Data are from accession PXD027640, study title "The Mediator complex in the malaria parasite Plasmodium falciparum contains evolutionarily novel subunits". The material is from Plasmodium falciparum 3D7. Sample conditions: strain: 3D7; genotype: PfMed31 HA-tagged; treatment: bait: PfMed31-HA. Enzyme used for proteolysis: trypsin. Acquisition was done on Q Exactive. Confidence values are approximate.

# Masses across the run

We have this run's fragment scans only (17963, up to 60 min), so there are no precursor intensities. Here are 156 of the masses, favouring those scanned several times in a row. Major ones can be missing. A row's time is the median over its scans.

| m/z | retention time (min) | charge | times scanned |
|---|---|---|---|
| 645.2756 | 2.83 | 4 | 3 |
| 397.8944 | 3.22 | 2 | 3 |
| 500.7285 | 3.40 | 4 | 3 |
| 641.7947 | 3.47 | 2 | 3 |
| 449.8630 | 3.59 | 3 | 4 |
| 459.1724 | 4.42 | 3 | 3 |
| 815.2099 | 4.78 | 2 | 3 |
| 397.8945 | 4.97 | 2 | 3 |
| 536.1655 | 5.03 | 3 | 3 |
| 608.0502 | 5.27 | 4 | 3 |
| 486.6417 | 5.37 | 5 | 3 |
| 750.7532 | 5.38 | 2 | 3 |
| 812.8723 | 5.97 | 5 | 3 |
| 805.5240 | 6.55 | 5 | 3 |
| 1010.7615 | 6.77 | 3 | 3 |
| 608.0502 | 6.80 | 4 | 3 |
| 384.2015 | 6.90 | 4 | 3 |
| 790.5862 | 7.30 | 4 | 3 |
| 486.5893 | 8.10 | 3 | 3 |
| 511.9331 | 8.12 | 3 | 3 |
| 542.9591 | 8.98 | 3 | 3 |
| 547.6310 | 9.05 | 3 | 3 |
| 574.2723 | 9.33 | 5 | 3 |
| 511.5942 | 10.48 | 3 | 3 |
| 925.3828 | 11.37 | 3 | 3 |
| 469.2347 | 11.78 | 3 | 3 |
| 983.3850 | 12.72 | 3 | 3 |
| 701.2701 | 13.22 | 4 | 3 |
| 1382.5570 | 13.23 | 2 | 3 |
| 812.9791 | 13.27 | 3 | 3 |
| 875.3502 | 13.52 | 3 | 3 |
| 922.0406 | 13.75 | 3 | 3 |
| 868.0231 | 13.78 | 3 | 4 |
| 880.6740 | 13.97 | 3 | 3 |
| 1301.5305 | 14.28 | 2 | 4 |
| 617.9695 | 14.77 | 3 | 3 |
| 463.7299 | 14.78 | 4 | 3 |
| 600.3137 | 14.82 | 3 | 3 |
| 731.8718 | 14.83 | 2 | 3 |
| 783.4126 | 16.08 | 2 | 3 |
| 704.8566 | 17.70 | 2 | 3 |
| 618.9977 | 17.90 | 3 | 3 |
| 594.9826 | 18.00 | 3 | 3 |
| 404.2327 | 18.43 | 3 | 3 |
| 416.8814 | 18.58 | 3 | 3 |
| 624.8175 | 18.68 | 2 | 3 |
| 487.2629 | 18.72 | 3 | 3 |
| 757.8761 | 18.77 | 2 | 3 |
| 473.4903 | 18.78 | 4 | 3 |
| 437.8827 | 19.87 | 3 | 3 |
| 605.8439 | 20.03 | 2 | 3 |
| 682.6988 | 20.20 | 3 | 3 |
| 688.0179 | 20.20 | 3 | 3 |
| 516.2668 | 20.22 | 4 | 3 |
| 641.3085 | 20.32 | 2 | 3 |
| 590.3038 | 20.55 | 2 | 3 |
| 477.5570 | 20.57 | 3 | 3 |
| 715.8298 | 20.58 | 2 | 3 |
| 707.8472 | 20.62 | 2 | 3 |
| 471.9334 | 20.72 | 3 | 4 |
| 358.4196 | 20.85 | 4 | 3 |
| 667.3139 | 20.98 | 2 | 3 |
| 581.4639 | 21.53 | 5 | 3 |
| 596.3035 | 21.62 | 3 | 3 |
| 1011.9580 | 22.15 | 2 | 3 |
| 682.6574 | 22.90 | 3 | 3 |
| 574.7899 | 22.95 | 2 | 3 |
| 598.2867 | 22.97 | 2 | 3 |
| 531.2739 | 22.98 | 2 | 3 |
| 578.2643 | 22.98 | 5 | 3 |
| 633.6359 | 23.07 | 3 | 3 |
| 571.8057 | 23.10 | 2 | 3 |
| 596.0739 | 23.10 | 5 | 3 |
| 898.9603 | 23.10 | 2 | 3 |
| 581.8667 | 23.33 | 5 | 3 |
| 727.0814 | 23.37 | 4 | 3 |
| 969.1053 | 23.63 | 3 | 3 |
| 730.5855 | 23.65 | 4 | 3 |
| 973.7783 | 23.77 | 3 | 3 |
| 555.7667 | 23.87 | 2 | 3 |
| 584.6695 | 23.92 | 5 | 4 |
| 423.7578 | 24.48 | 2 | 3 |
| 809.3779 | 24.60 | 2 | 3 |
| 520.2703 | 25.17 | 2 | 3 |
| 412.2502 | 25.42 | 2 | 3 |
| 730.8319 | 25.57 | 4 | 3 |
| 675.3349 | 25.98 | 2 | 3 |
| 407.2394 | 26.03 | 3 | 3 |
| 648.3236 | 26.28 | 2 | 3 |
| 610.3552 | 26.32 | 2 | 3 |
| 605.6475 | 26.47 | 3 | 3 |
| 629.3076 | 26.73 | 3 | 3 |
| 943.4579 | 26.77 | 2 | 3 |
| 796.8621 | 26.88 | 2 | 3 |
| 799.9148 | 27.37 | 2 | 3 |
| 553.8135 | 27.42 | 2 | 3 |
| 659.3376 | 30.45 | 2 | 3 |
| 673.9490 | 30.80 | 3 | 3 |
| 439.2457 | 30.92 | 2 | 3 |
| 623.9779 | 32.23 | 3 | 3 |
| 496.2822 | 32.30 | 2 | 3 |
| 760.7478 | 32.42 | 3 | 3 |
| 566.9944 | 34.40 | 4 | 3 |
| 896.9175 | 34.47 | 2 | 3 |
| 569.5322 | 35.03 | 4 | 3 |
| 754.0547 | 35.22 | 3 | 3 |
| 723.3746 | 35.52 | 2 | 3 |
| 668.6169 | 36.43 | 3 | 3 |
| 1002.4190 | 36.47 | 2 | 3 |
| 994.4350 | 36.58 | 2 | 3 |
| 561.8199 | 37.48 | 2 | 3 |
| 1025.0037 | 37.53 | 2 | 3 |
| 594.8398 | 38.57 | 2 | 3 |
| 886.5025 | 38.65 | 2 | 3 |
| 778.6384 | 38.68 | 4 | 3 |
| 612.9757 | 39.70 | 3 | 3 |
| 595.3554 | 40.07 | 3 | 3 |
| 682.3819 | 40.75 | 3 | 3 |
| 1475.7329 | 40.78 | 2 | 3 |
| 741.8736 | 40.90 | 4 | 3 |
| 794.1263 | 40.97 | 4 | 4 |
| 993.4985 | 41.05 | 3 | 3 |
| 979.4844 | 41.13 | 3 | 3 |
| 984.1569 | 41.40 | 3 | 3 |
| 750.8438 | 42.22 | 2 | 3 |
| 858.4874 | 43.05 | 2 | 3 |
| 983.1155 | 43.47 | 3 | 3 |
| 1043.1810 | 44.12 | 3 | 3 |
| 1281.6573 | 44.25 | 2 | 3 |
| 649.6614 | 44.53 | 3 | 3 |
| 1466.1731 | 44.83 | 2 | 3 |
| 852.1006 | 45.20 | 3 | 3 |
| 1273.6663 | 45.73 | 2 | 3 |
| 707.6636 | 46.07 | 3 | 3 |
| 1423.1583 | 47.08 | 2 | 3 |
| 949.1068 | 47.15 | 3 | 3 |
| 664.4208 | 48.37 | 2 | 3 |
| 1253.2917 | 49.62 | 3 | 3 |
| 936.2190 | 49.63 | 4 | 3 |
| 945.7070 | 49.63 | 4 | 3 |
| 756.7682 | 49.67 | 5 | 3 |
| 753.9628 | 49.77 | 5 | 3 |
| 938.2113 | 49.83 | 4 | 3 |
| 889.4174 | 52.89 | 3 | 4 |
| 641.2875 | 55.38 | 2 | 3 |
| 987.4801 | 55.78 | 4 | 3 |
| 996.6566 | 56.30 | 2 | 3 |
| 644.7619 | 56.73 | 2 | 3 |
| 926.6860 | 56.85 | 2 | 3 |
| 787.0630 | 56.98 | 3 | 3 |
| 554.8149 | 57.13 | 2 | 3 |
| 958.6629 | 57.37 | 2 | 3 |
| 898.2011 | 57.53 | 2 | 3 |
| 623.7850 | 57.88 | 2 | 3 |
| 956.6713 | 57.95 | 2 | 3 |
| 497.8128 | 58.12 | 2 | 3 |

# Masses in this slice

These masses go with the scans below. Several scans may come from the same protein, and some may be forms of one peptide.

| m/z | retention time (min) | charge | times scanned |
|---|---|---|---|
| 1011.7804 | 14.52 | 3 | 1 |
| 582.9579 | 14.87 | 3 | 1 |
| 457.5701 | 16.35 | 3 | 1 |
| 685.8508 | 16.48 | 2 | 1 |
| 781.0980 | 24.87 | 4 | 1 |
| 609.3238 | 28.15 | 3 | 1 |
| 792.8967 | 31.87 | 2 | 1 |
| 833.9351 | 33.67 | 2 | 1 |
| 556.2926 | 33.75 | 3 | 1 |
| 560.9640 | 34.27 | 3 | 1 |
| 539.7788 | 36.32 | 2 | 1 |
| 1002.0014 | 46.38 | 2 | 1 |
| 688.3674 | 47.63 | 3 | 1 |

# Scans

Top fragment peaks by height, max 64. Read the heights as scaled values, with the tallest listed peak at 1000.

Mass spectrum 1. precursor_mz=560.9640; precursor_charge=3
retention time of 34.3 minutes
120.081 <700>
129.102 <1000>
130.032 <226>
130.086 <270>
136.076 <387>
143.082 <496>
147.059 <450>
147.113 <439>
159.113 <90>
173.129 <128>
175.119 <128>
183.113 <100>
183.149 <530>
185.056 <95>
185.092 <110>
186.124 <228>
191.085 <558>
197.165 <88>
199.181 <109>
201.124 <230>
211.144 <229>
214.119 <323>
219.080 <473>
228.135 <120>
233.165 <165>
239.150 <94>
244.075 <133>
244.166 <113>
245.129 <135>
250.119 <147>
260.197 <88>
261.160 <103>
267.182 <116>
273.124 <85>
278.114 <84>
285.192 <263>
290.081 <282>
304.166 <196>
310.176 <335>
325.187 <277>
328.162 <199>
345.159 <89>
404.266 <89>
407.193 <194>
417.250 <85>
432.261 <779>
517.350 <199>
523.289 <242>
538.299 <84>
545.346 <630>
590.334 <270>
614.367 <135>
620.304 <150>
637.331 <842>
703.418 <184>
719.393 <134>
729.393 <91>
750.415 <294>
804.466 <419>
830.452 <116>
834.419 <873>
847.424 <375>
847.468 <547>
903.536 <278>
Peak annotations:
147.113 → y1
310.176 → y2
523.289 → y4
637.331 → y5
750.415 → y6
847.468 → y7
186.124 → b2
285.192 → b3
432.261 → b4
545.346 → b5
719.393 → b6
834.419 → b7
129.102 → y1-H2O
130.086 → y1-NH3
407.193 → y3-NH3
620.304 → y5-NH3
267.182 → b3-H2O
404.266 → a4
517.350 → a5
183.149 → internal-PL-CO
211.144 → internal-PL
214.119 → internal-NV
228.135 → internal-LN
233.165 → internal-FL-CO
250.119 → internal-NY-CO
261.160 → internal-FL
278.114 → internal-NY
290.081 → internal-C[Propionamide]D
304.166 → internal-GVF
325.187 → internal-PLN
328.162 → internal-NVN
417.250 → internal-GVFL
538.299 → internal-PLNVN
120.081 → immonium F
136.076 → immonium Y
Top hit: KGVFLC[Propionamide]DPLNVNYK - probable

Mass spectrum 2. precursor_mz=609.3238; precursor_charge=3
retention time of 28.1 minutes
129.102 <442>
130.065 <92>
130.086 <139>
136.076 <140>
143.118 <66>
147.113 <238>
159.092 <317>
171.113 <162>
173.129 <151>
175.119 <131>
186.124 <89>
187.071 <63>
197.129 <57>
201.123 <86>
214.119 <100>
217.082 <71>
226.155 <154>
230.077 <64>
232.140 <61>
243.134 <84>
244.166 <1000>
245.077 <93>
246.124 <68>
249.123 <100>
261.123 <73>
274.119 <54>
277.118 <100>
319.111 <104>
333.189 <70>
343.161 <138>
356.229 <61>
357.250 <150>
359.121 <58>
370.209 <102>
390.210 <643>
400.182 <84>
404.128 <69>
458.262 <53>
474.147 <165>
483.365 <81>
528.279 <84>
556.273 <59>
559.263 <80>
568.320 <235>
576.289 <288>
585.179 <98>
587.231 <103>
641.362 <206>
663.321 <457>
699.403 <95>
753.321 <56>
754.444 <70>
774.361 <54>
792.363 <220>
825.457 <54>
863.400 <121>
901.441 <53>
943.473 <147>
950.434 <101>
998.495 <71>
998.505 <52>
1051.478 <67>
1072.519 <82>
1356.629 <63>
Peak annotations:
147.113 → y1
244.166 → y2
357.250 → y3
699.403 → y6
943.473 → y8
1072.519 → y9
356.229 → b3
641.362 → b6
754.444 → b7
1356.629 → b12
129.102 → y1-H2O
130.086 → y1-NH3
226.155 → y2-H2O
343.161 → internal-NDI
359.121 → internal-DEN
400.182 → internal-NVGE
474.147 → internal-DEND
Top hit: IKNVGELEDENDIIPK - confident

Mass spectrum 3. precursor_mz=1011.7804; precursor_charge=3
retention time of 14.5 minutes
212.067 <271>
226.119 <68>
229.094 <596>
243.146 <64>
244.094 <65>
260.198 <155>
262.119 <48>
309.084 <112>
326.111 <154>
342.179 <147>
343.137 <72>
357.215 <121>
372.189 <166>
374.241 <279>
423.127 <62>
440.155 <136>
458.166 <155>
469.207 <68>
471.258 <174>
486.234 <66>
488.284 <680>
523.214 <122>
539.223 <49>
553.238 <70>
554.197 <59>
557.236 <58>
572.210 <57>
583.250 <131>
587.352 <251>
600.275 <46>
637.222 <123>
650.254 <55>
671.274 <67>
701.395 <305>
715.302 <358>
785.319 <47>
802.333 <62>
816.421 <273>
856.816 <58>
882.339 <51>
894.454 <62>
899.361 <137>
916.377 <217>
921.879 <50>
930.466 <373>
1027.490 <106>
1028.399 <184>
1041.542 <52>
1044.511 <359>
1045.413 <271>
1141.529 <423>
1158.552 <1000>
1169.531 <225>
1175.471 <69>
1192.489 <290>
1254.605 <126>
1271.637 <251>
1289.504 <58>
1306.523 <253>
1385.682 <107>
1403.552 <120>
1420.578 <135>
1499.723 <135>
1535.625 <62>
Peak annotations:
260.198 → y2
374.241 → y3
488.284 → y4
587.352 → y5
701.395 → y6
816.421 → y7
930.466 → y8
1044.511 → y9
1158.552 → y10
1271.637 → y11
1385.682 → y12
1499.723 → y13
243.146 → b2
372.189 → b3
486.234 → b4
600.275 → b5
715.302 → b6
802.333 → b7
916.377 → b8
1045.413 → b9
523.214 → b9++
1192.489 → b10
1306.523 → b11
1420.578 → b12
357.215 → y3-NH3
471.258 → y4-NH3
1027.490 → y9-NH3
1141.529 → y10-NH3
1254.605 → y11-NH3
226.119 → b2-NH3
469.207 → b4-NH3
583.250 → b5-NH3
1028.399 → b9-NH3
1175.471 → b10-NH3
1289.504 → b11-NH3
1403.552 → b12-NH3
229.094 → internal-NN
244.094 → internal-NE
262.119 → internal-FN
342.179 → internal-NNI
343.137 → internal-NNN
458.166 → internal-NNND
Top hit: KNENNDSNEFNNNNNINNNDNVNNIK - confident

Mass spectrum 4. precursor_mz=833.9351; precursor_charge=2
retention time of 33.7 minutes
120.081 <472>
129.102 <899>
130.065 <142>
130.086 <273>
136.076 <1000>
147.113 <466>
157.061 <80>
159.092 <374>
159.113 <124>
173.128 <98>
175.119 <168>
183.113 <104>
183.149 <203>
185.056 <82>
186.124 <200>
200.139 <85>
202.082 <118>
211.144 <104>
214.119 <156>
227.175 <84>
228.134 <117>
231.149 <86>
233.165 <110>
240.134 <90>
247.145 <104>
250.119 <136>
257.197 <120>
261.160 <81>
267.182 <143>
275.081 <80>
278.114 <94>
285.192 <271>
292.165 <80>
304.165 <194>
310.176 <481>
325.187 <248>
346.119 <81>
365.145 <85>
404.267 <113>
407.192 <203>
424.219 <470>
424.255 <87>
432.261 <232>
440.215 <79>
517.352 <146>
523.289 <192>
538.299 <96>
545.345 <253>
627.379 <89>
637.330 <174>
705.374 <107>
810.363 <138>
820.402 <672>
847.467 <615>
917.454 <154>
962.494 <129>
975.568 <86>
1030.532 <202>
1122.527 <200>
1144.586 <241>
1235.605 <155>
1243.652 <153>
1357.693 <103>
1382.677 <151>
Relative to scan 1, this peptide measures about 14.01 Da lighter. The peaks in common include that scan's b3, b4, b5, y1, y2, y4, y5 and y7. Shifted by that mass: scan 1's b6 to 705.374, b7 to 820.402.
Peak annotations:
147.113 → y1
310.176 → y2
424.219 → y3
523.289 → y4
637.330 → y5
847.467 → y7
962.494 → y8
1122.527 → y9
1235.605 → y10
1382.677 → y11
186.124 → b2
285.192 → b3
432.261 → b4
545.345 → b5
705.374 → b6
820.402 → b7
917.454 → b8
1030.532 → b9
1144.586 → b10
1243.652 → b11
1357.693 → b12
129.102 → y1-H2O
130.086 → y1-NH3
292.165 → y2-H2O
407.192 → y3-NH3
267.182 → b3-H2O
257.197 → a3
404.267 → a4
517.352 → a5
183.149 → internal-PL-CO
200.139 → internal-LN-CO
211.144 → internal-PL
214.119 → internal-NV
228.134 → internal-LN
233.165 → internal-FL-CO
247.145 → internal-VF
250.119 → internal-NY-CO
261.160 → internal-FL
278.114 → internal-NY
304.165 → internal-GVF
325.187 → internal-PLN
424.255 → internal-PLNV
440.215 → internal-DPLN
538.299 → internal-PLNVN
120.081 → immonium F
136.076 → immonium Y
Top hit: KGVFLC[Carbamidomethyl]DPLNVNYK - confident

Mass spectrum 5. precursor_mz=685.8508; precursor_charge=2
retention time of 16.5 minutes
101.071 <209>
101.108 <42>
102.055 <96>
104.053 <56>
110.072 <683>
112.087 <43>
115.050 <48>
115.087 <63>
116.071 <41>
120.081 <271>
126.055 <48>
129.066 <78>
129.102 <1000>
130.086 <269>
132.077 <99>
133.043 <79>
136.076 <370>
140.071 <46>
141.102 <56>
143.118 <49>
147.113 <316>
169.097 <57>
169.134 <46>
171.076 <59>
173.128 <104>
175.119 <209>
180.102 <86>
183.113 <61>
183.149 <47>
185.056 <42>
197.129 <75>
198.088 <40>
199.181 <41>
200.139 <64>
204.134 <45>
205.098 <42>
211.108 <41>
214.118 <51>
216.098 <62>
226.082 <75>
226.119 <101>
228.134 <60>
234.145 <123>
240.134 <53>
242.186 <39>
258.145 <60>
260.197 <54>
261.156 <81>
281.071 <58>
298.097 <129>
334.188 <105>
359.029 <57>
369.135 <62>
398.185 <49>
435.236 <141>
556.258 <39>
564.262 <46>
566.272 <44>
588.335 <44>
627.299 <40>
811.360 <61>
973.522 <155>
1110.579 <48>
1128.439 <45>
Peak annotations:
147.113 → y1
234.145 → y2
973.522 → y9
1110.579 → y10
398.185 → b3
129.102 → y1-H2O
130.086 → y1-NH3
197.129 → b2-CH4SO
334.188 → b3-CH4SO
556.258 → internal-PEISE
627.299 → internal-PEISEA
101.108 → immonium K
102.055 → immonium E
104.053 → immonium M
110.072 → immonium H
Top hit: LM[Oxidation]HPEISEALSK - probable

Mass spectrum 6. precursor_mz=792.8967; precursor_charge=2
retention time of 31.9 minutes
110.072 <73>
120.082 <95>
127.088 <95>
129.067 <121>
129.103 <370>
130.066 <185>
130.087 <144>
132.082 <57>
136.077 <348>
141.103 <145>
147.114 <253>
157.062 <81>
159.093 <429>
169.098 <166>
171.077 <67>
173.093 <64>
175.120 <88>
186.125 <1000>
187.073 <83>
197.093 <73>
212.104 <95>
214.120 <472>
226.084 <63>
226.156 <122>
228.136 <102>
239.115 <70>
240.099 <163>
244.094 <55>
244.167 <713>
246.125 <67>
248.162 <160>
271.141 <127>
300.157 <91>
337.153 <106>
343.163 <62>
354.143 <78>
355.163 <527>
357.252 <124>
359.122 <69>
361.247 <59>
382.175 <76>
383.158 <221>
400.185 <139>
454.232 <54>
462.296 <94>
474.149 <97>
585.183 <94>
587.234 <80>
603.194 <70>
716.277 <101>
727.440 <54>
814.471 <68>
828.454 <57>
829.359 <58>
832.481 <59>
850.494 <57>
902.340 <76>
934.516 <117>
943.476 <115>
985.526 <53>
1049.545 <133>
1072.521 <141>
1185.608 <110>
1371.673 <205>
Against scan 2, the neutral mass is about 241.17 Da lighter. Shared peaks include scan 2's y1, y2, y3, y8 and y9. Shifted by that mass: scan 2's b6 to 400.185 (b4 here).
Peak annotations:
147.114 → y1
244.167 → y2
357.252 → y3
828.454 → y7
943.476 → y8
1072.521 → y9
1185.608 → y10
1371.673 → y12
214.120 → b2
271.141 → b3
400.185 → b4
129.103 → y1-H2O
130.087 → y1-NH3
226.156 → y2-H2O
197.093 → b2-NH3
382.175 → b4-H2O
383.158 → b4-NH3
186.125 → a2
187.073 → internal-GE
226.084 → internal-EN-H2O
244.094 → internal-EN
300.157 → internal-GEL
343.163 → internal-NDI
359.122 → internal-DEN
474.149 → internal-DEND
Top hit: NVGELEDENDIIPK - probable

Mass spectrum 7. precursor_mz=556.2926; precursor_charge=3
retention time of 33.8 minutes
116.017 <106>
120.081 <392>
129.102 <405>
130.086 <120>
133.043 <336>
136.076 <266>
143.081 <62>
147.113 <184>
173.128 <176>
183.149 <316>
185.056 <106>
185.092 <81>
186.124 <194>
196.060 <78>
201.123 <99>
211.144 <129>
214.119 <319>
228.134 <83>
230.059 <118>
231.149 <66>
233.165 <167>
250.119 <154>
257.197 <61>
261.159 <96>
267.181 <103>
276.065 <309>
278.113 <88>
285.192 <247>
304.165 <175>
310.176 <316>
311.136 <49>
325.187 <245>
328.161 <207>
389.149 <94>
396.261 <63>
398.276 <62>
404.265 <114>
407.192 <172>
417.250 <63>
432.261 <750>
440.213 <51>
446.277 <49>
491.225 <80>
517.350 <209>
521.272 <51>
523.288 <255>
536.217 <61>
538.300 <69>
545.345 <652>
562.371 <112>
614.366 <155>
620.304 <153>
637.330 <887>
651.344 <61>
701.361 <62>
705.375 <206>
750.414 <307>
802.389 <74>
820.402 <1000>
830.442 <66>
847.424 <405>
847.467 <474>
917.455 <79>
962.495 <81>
The same neutral mass as scan 4, at another charge and at about the same time. The peaks in common include that scan's b7, b8, y1, y2, y4, y5, y7 and y8.
Peak annotations:
147.113 → y1
310.176 → y2
523.288 → y4
637.330 → y5
750.414 → y6
847.467 → y7
962.495 → y8
186.124 → b2
285.192 → b3
432.261 → b4
545.345 → b5
705.375 → b6
820.402 → b7
917.455 → b8
129.102 → y1-H2O
130.086 → y1-NH3
407.192 → y3-NH3
620.304 → y5-NH3
830.442 → y7-NH3
267.181 → b3-H2O
802.389 → b7-H2O
257.197 → a3
404.265 → a4
517.350 → a5
183.149 → internal-PL-CO
211.144 → internal-PL
214.119 → internal-NV
228.134 → internal-LN
233.165 → internal-FL-CO
250.119 → internal-NY-CO
261.159 → internal-FL
276.065 → internal-C[Carbamidomethyl]D
278.113 → internal-NY
304.165 → internal-GVF
325.187 → internal-PLN
328.161 → internal-NVN
389.149 → internal-LC[Carbamidomethyl]D
417.250 → internal-GVFL
440.213 → internal-DPLN
491.225 → internal-NVNY
536.217 → internal-FLC[Carbamidomethyl]D
538.300 → internal-PLNVN
701.361 → internal-PLNVNY
120.081 → immonium F
133.043 → immonium C(cam)
136.076 → immonium Y
Top hit: KGVFLC[Carbamidomethyl]DPLNVNYK - confident

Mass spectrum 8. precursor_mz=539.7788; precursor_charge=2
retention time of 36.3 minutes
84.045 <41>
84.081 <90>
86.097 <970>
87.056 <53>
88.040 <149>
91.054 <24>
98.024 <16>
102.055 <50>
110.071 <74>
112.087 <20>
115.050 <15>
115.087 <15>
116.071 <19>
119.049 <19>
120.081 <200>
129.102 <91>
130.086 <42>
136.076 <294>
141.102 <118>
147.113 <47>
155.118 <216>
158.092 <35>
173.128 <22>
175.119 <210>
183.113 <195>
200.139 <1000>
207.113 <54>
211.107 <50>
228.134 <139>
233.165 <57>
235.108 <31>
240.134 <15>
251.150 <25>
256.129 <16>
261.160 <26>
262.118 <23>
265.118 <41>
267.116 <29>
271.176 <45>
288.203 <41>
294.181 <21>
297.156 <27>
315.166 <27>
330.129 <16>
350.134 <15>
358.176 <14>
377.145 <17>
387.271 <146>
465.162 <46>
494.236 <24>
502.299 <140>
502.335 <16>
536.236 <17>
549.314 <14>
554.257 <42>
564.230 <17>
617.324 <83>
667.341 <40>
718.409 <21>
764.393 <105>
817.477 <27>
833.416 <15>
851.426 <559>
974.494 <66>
Peak annotations:
175.119 → y1
288.203 → y2
387.271 → y3
502.299 → y4
617.324 → y5
764.393 → y6
851.426 → y7
228.134 → b2
315.166 → b3
158.092 → y1-NH3
271.176 → y2-NH3
833.416 → y7-H2O
211.107 → b2-NH3
297.156 → b3-H2O
87.056 → a1
200.139 → a2
207.113 → internal-SF-CO
235.108 → internal-SF
330.129 → internal-DDV
350.134 → internal-SFD
465.162 → internal-SFDD
86.097 → immonium L/I
88.040 → immonium D
112.087 → immonium R-NH3
120.081 → immonium F
Top hit: NISFDDVLR - confident

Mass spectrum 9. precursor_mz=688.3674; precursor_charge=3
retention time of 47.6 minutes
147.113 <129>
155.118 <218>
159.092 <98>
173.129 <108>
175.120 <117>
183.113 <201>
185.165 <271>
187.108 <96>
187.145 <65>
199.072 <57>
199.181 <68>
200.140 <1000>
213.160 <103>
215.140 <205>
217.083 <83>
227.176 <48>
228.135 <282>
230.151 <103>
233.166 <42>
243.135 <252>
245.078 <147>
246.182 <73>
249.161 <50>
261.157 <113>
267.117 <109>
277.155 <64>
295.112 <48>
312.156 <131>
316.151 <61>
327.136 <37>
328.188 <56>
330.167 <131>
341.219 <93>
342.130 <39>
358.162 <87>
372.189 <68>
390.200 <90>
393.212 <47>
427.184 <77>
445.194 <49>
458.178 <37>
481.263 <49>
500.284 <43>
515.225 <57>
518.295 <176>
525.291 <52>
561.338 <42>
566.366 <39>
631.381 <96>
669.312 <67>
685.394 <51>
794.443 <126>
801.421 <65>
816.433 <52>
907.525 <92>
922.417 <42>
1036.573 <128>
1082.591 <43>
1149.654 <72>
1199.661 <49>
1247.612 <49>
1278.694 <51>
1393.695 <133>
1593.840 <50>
Peak annotations:
147.113 → y1
261.157 → y2
390.200 → y3
518.295 → y4
631.381 → y5
794.443 → y6
907.525 → y7
1036.573 → y8
1149.654 → y9
1278.694 → y10
1593.840 → y13
228.135 → b2
341.219 → b3
372.189 → y3-H2O
500.284 → y4-H2O
200.140 → a2
199.072 → internal-ES-H2O
199.181 → internal-II-CO
215.140 → internal-IE-CO
217.083 → internal-ES
227.176 → internal-II
243.135 → internal-IE
245.078 → internal-DE
249.161 → internal-LY-CO
277.155 → internal-LY
312.156 → internal-IES-H2O
316.151 → internal-SLD
330.167 → internal-IES
358.162 → internal-LDE
445.194 → internal-ESLD
Top hit: NIIESLDELELYLKENK - confident

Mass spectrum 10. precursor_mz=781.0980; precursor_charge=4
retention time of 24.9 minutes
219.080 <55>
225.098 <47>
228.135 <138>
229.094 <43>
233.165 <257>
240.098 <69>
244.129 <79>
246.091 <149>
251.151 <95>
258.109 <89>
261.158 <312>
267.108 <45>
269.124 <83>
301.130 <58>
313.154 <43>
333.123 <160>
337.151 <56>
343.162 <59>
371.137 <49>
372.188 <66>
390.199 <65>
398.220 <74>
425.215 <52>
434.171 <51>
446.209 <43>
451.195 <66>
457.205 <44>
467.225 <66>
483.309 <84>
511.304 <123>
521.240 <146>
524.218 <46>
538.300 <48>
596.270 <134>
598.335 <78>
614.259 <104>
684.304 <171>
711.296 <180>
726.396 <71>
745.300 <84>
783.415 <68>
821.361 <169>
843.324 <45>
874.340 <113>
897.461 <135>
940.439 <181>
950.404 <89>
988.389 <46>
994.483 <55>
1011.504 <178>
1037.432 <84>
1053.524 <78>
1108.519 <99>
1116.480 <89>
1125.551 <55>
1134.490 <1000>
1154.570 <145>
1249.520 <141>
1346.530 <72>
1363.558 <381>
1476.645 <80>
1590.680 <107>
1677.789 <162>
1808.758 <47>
Peak annotations:
390.199 → y3
521.240 → y4
684.304 → y5
821.361 → y6
950.404 → y7
1037.432 → y8
1134.490 → y9
1249.520 → y10
1363.558 → y11
1476.645 → y12
1590.680 → y13
1808.758 → y15
261.158 → b2
511.304 → b4
598.335 → b5
726.396 → b6
783.415 → b7
897.461 → b8
1011.504 → b9
1125.551 → b10
244.129 → y2-NH3
372.188 → y3-H2O
1116.480 → y9-H2O
1346.530 → y11-NH3
994.483 → b9-NH3
1108.519 → b10-NH3
233.165 → a2
483.309 → a4
219.080 → internal-SM
225.098 → internal-HS
228.135 → internal-NI
229.094 → internal-NN
246.091 → internal-MN
251.151 → internal-LH
267.108 → internal-EH
301.130 → internal-HY
333.123 → internal-SMN
343.162 → internal-IND
398.220 → internal-FLH
434.171 → internal-TSMN
446.209 → internal-SMNI
451.195 → internal-PSEH
457.205 → internal-NIND
614.259 → internal-PSEHY
745.300 → internal-PSEHYM
Top hit: IFLHSQGNNNSTSMNINDPSEHYMENK - confident

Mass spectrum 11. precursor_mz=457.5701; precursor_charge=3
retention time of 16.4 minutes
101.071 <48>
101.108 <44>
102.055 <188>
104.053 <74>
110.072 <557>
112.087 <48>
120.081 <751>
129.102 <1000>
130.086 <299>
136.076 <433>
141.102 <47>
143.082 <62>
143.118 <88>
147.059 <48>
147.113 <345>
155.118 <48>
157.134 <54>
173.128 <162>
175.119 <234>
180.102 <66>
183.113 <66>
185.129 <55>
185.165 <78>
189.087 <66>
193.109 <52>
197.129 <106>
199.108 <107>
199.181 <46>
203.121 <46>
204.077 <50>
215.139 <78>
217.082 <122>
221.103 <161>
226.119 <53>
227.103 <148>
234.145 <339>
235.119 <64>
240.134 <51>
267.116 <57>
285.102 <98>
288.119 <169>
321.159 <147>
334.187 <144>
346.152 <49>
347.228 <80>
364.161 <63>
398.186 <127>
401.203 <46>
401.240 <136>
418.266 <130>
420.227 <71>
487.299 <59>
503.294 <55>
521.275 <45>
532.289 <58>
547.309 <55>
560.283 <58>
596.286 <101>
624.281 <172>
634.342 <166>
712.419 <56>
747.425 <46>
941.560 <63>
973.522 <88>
Same neutral mass as scan 5, in a different charge state and at about the same time. The peaks in common include that scan's b3, y1, y2 and y9.
Peak annotations:
147.113 → y1
234.145 → y2
347.228 → y3
418.266 → y4
547.309 → y5
634.342 → y6
747.425 → y7
973.522 → y9
398.186 → b3
624.281 → b5
129.102 → y1-H2O
130.086 → y1-NH3
401.240 → y4-NH3
197.129 → b2-CH4SO
334.187 → b3-CH4SO
560.283 → b10-H2O++
596.286 → a5
288.119 → internal-SEA
346.152 → internal-HPE-H2O
364.161 → internal-HPE
401.203 → internal-ISEA
101.108 → immonium K
102.055 → immonium E
104.053 → immonium M
110.072 → immonium H
Top hit: LM[Oxidation]HPEISEALSK - confident

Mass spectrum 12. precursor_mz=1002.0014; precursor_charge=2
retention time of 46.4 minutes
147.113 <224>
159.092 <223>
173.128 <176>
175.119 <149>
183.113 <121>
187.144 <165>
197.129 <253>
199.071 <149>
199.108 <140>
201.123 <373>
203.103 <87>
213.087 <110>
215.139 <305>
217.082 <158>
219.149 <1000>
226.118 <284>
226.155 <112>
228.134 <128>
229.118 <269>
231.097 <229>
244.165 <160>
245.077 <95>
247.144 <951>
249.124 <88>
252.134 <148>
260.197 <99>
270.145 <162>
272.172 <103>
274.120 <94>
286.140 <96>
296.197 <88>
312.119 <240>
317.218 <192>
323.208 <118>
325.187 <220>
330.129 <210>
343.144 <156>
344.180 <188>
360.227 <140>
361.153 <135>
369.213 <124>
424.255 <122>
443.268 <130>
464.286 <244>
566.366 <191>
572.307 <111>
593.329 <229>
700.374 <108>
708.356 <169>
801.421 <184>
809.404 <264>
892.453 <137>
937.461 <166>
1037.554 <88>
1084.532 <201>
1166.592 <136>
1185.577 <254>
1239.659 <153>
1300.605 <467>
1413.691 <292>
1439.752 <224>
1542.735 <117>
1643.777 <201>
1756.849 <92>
Peak annotations:
147.113 → y1
260.197 → y2
317.218 → y3
464.286 → y4
593.329 → y5
708.356 → y6
809.404 → y7
937.461 → y8
1084.532 → y9
1185.577 → y10
1300.605 → y11
1413.691 → y12
1542.735 → y13
1643.777 → y14
1756.849 → y15
247.144 → b2
360.227 → b3
443.268 → b4-H2O
572.307 → b5-H2O
219.149 → a2
187.144 → internal-LT-CO
197.129 → internal-LT-H2O
199.071 → internal-DT-H2O
201.123 → internal-ID-CO
203.103 → internal-TE-CO
213.087 → internal-TE-H2O
215.139 → internal-LT
217.082 → internal-DT
229.118 → internal-ID
231.097 → internal-TE
245.077 → internal-DE
249.124 → internal-TF
344.180 → internal-LTE
Top hit: FVLTEIDTFQTDEFGIK - confident

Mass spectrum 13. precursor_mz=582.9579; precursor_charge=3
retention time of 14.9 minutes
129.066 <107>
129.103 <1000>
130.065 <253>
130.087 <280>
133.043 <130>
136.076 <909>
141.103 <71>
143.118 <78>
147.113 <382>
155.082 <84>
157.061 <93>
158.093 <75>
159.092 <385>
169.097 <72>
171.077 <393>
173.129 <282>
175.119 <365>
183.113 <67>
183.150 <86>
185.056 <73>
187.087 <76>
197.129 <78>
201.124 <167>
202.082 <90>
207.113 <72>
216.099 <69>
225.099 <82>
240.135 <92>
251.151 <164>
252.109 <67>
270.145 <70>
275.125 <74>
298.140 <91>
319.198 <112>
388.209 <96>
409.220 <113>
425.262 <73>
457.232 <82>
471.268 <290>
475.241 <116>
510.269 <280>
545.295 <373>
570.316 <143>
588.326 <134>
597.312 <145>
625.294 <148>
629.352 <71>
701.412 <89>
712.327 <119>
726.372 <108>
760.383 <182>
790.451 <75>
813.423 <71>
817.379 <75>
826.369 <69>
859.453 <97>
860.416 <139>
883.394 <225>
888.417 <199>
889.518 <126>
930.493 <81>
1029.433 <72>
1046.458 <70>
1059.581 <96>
Peak annotations:
175.119 → y1
409.220 → y3
510.269 → y4
625.294 → y5
712.327 → y6
826.369 → y7
883.394 → y8
1046.458 → y9
251.151 → b2
388.209 → b3
475.241 → b4
588.326 → b5
701.412 → b6
158.093 → y1-NH3
1029.433 → y9-NH3
457.232 → b4-H2O
570.316 → b5-H2O
136.076 → immonium Y
Top hit: IHHSILYGNSDTSFR - confident

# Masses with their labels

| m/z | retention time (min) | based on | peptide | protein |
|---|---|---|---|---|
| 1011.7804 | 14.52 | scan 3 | KNENNDSNEFNNNNNINNNDNVNNIK | ATP-dependent RNA helicase DBP10, putative (Q8IBA2) |
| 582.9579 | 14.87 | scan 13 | IHHSILYGNSDTSFR | ATP-dependent RNA helicase DBP10, putative (Q8IBA2) |
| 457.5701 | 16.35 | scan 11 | LM[Oxidation]HPEISEALSK | ATP-dependent RNA helicase DBP10, putative (Q8IBA2) |
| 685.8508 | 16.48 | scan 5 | LM[Oxidation]HPEISEALSK | ATP-dependent RNA helicase DBP10, putative (Q8IBA2) |
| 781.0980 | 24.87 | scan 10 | IFLHSQGNNNSTSMNINDPSEHYMENK | ATP-dependent RNA helicase DBP10, putative (Q8IBA2) |
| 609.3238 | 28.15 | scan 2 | IKNVGELEDENDIIPK | ATP-dependent RNA helicase DBP10, putative (Q8IBA2) |
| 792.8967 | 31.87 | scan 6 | NVGELEDENDIIPK | ATP-dependent RNA helicase DBP10, putative (Q8IBA2) |
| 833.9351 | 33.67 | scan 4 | KGVFLC[Carbamidomethyl]DPLNVNYK | 60S ribosomal protein L28 (Q8IHU0) |
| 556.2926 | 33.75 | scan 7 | KGVFLC[Carbamidomethyl]DPLNVNYK | 60S ribosomal protein L28 (Q8IHU0) |
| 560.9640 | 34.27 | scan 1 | KGVFLC[Propionamide]DPLNVNYK | 60S ribosomal protein L28 (Q8IHU0) |
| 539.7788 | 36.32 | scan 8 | NISFDDVLR | ATP-dependent RNA helicase DBP10, putative (Q8IBA2) |
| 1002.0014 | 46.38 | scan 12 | FVLTEIDTFQTDEFGIK | ATP-dependent RNA helicase DBP10, putative (Q8IBA2) |
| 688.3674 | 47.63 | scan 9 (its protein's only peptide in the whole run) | NIIESLDELELYLKENK | methionine--tRNA ligase (Q8IJ60) (rests on one peptide) |

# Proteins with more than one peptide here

- Scans 2, 3, 5, 6, 8, 10, 11, 12 and 13: 8 peptides of ATP-dependent RNA helicase DBP10, putative (PF3D7_0827000, Q8IBA2). These scans cover residues 430-444, 953-979, 992-1026, 1080-1096, 1125-1140 and 1188-1199 of its 1289 residues.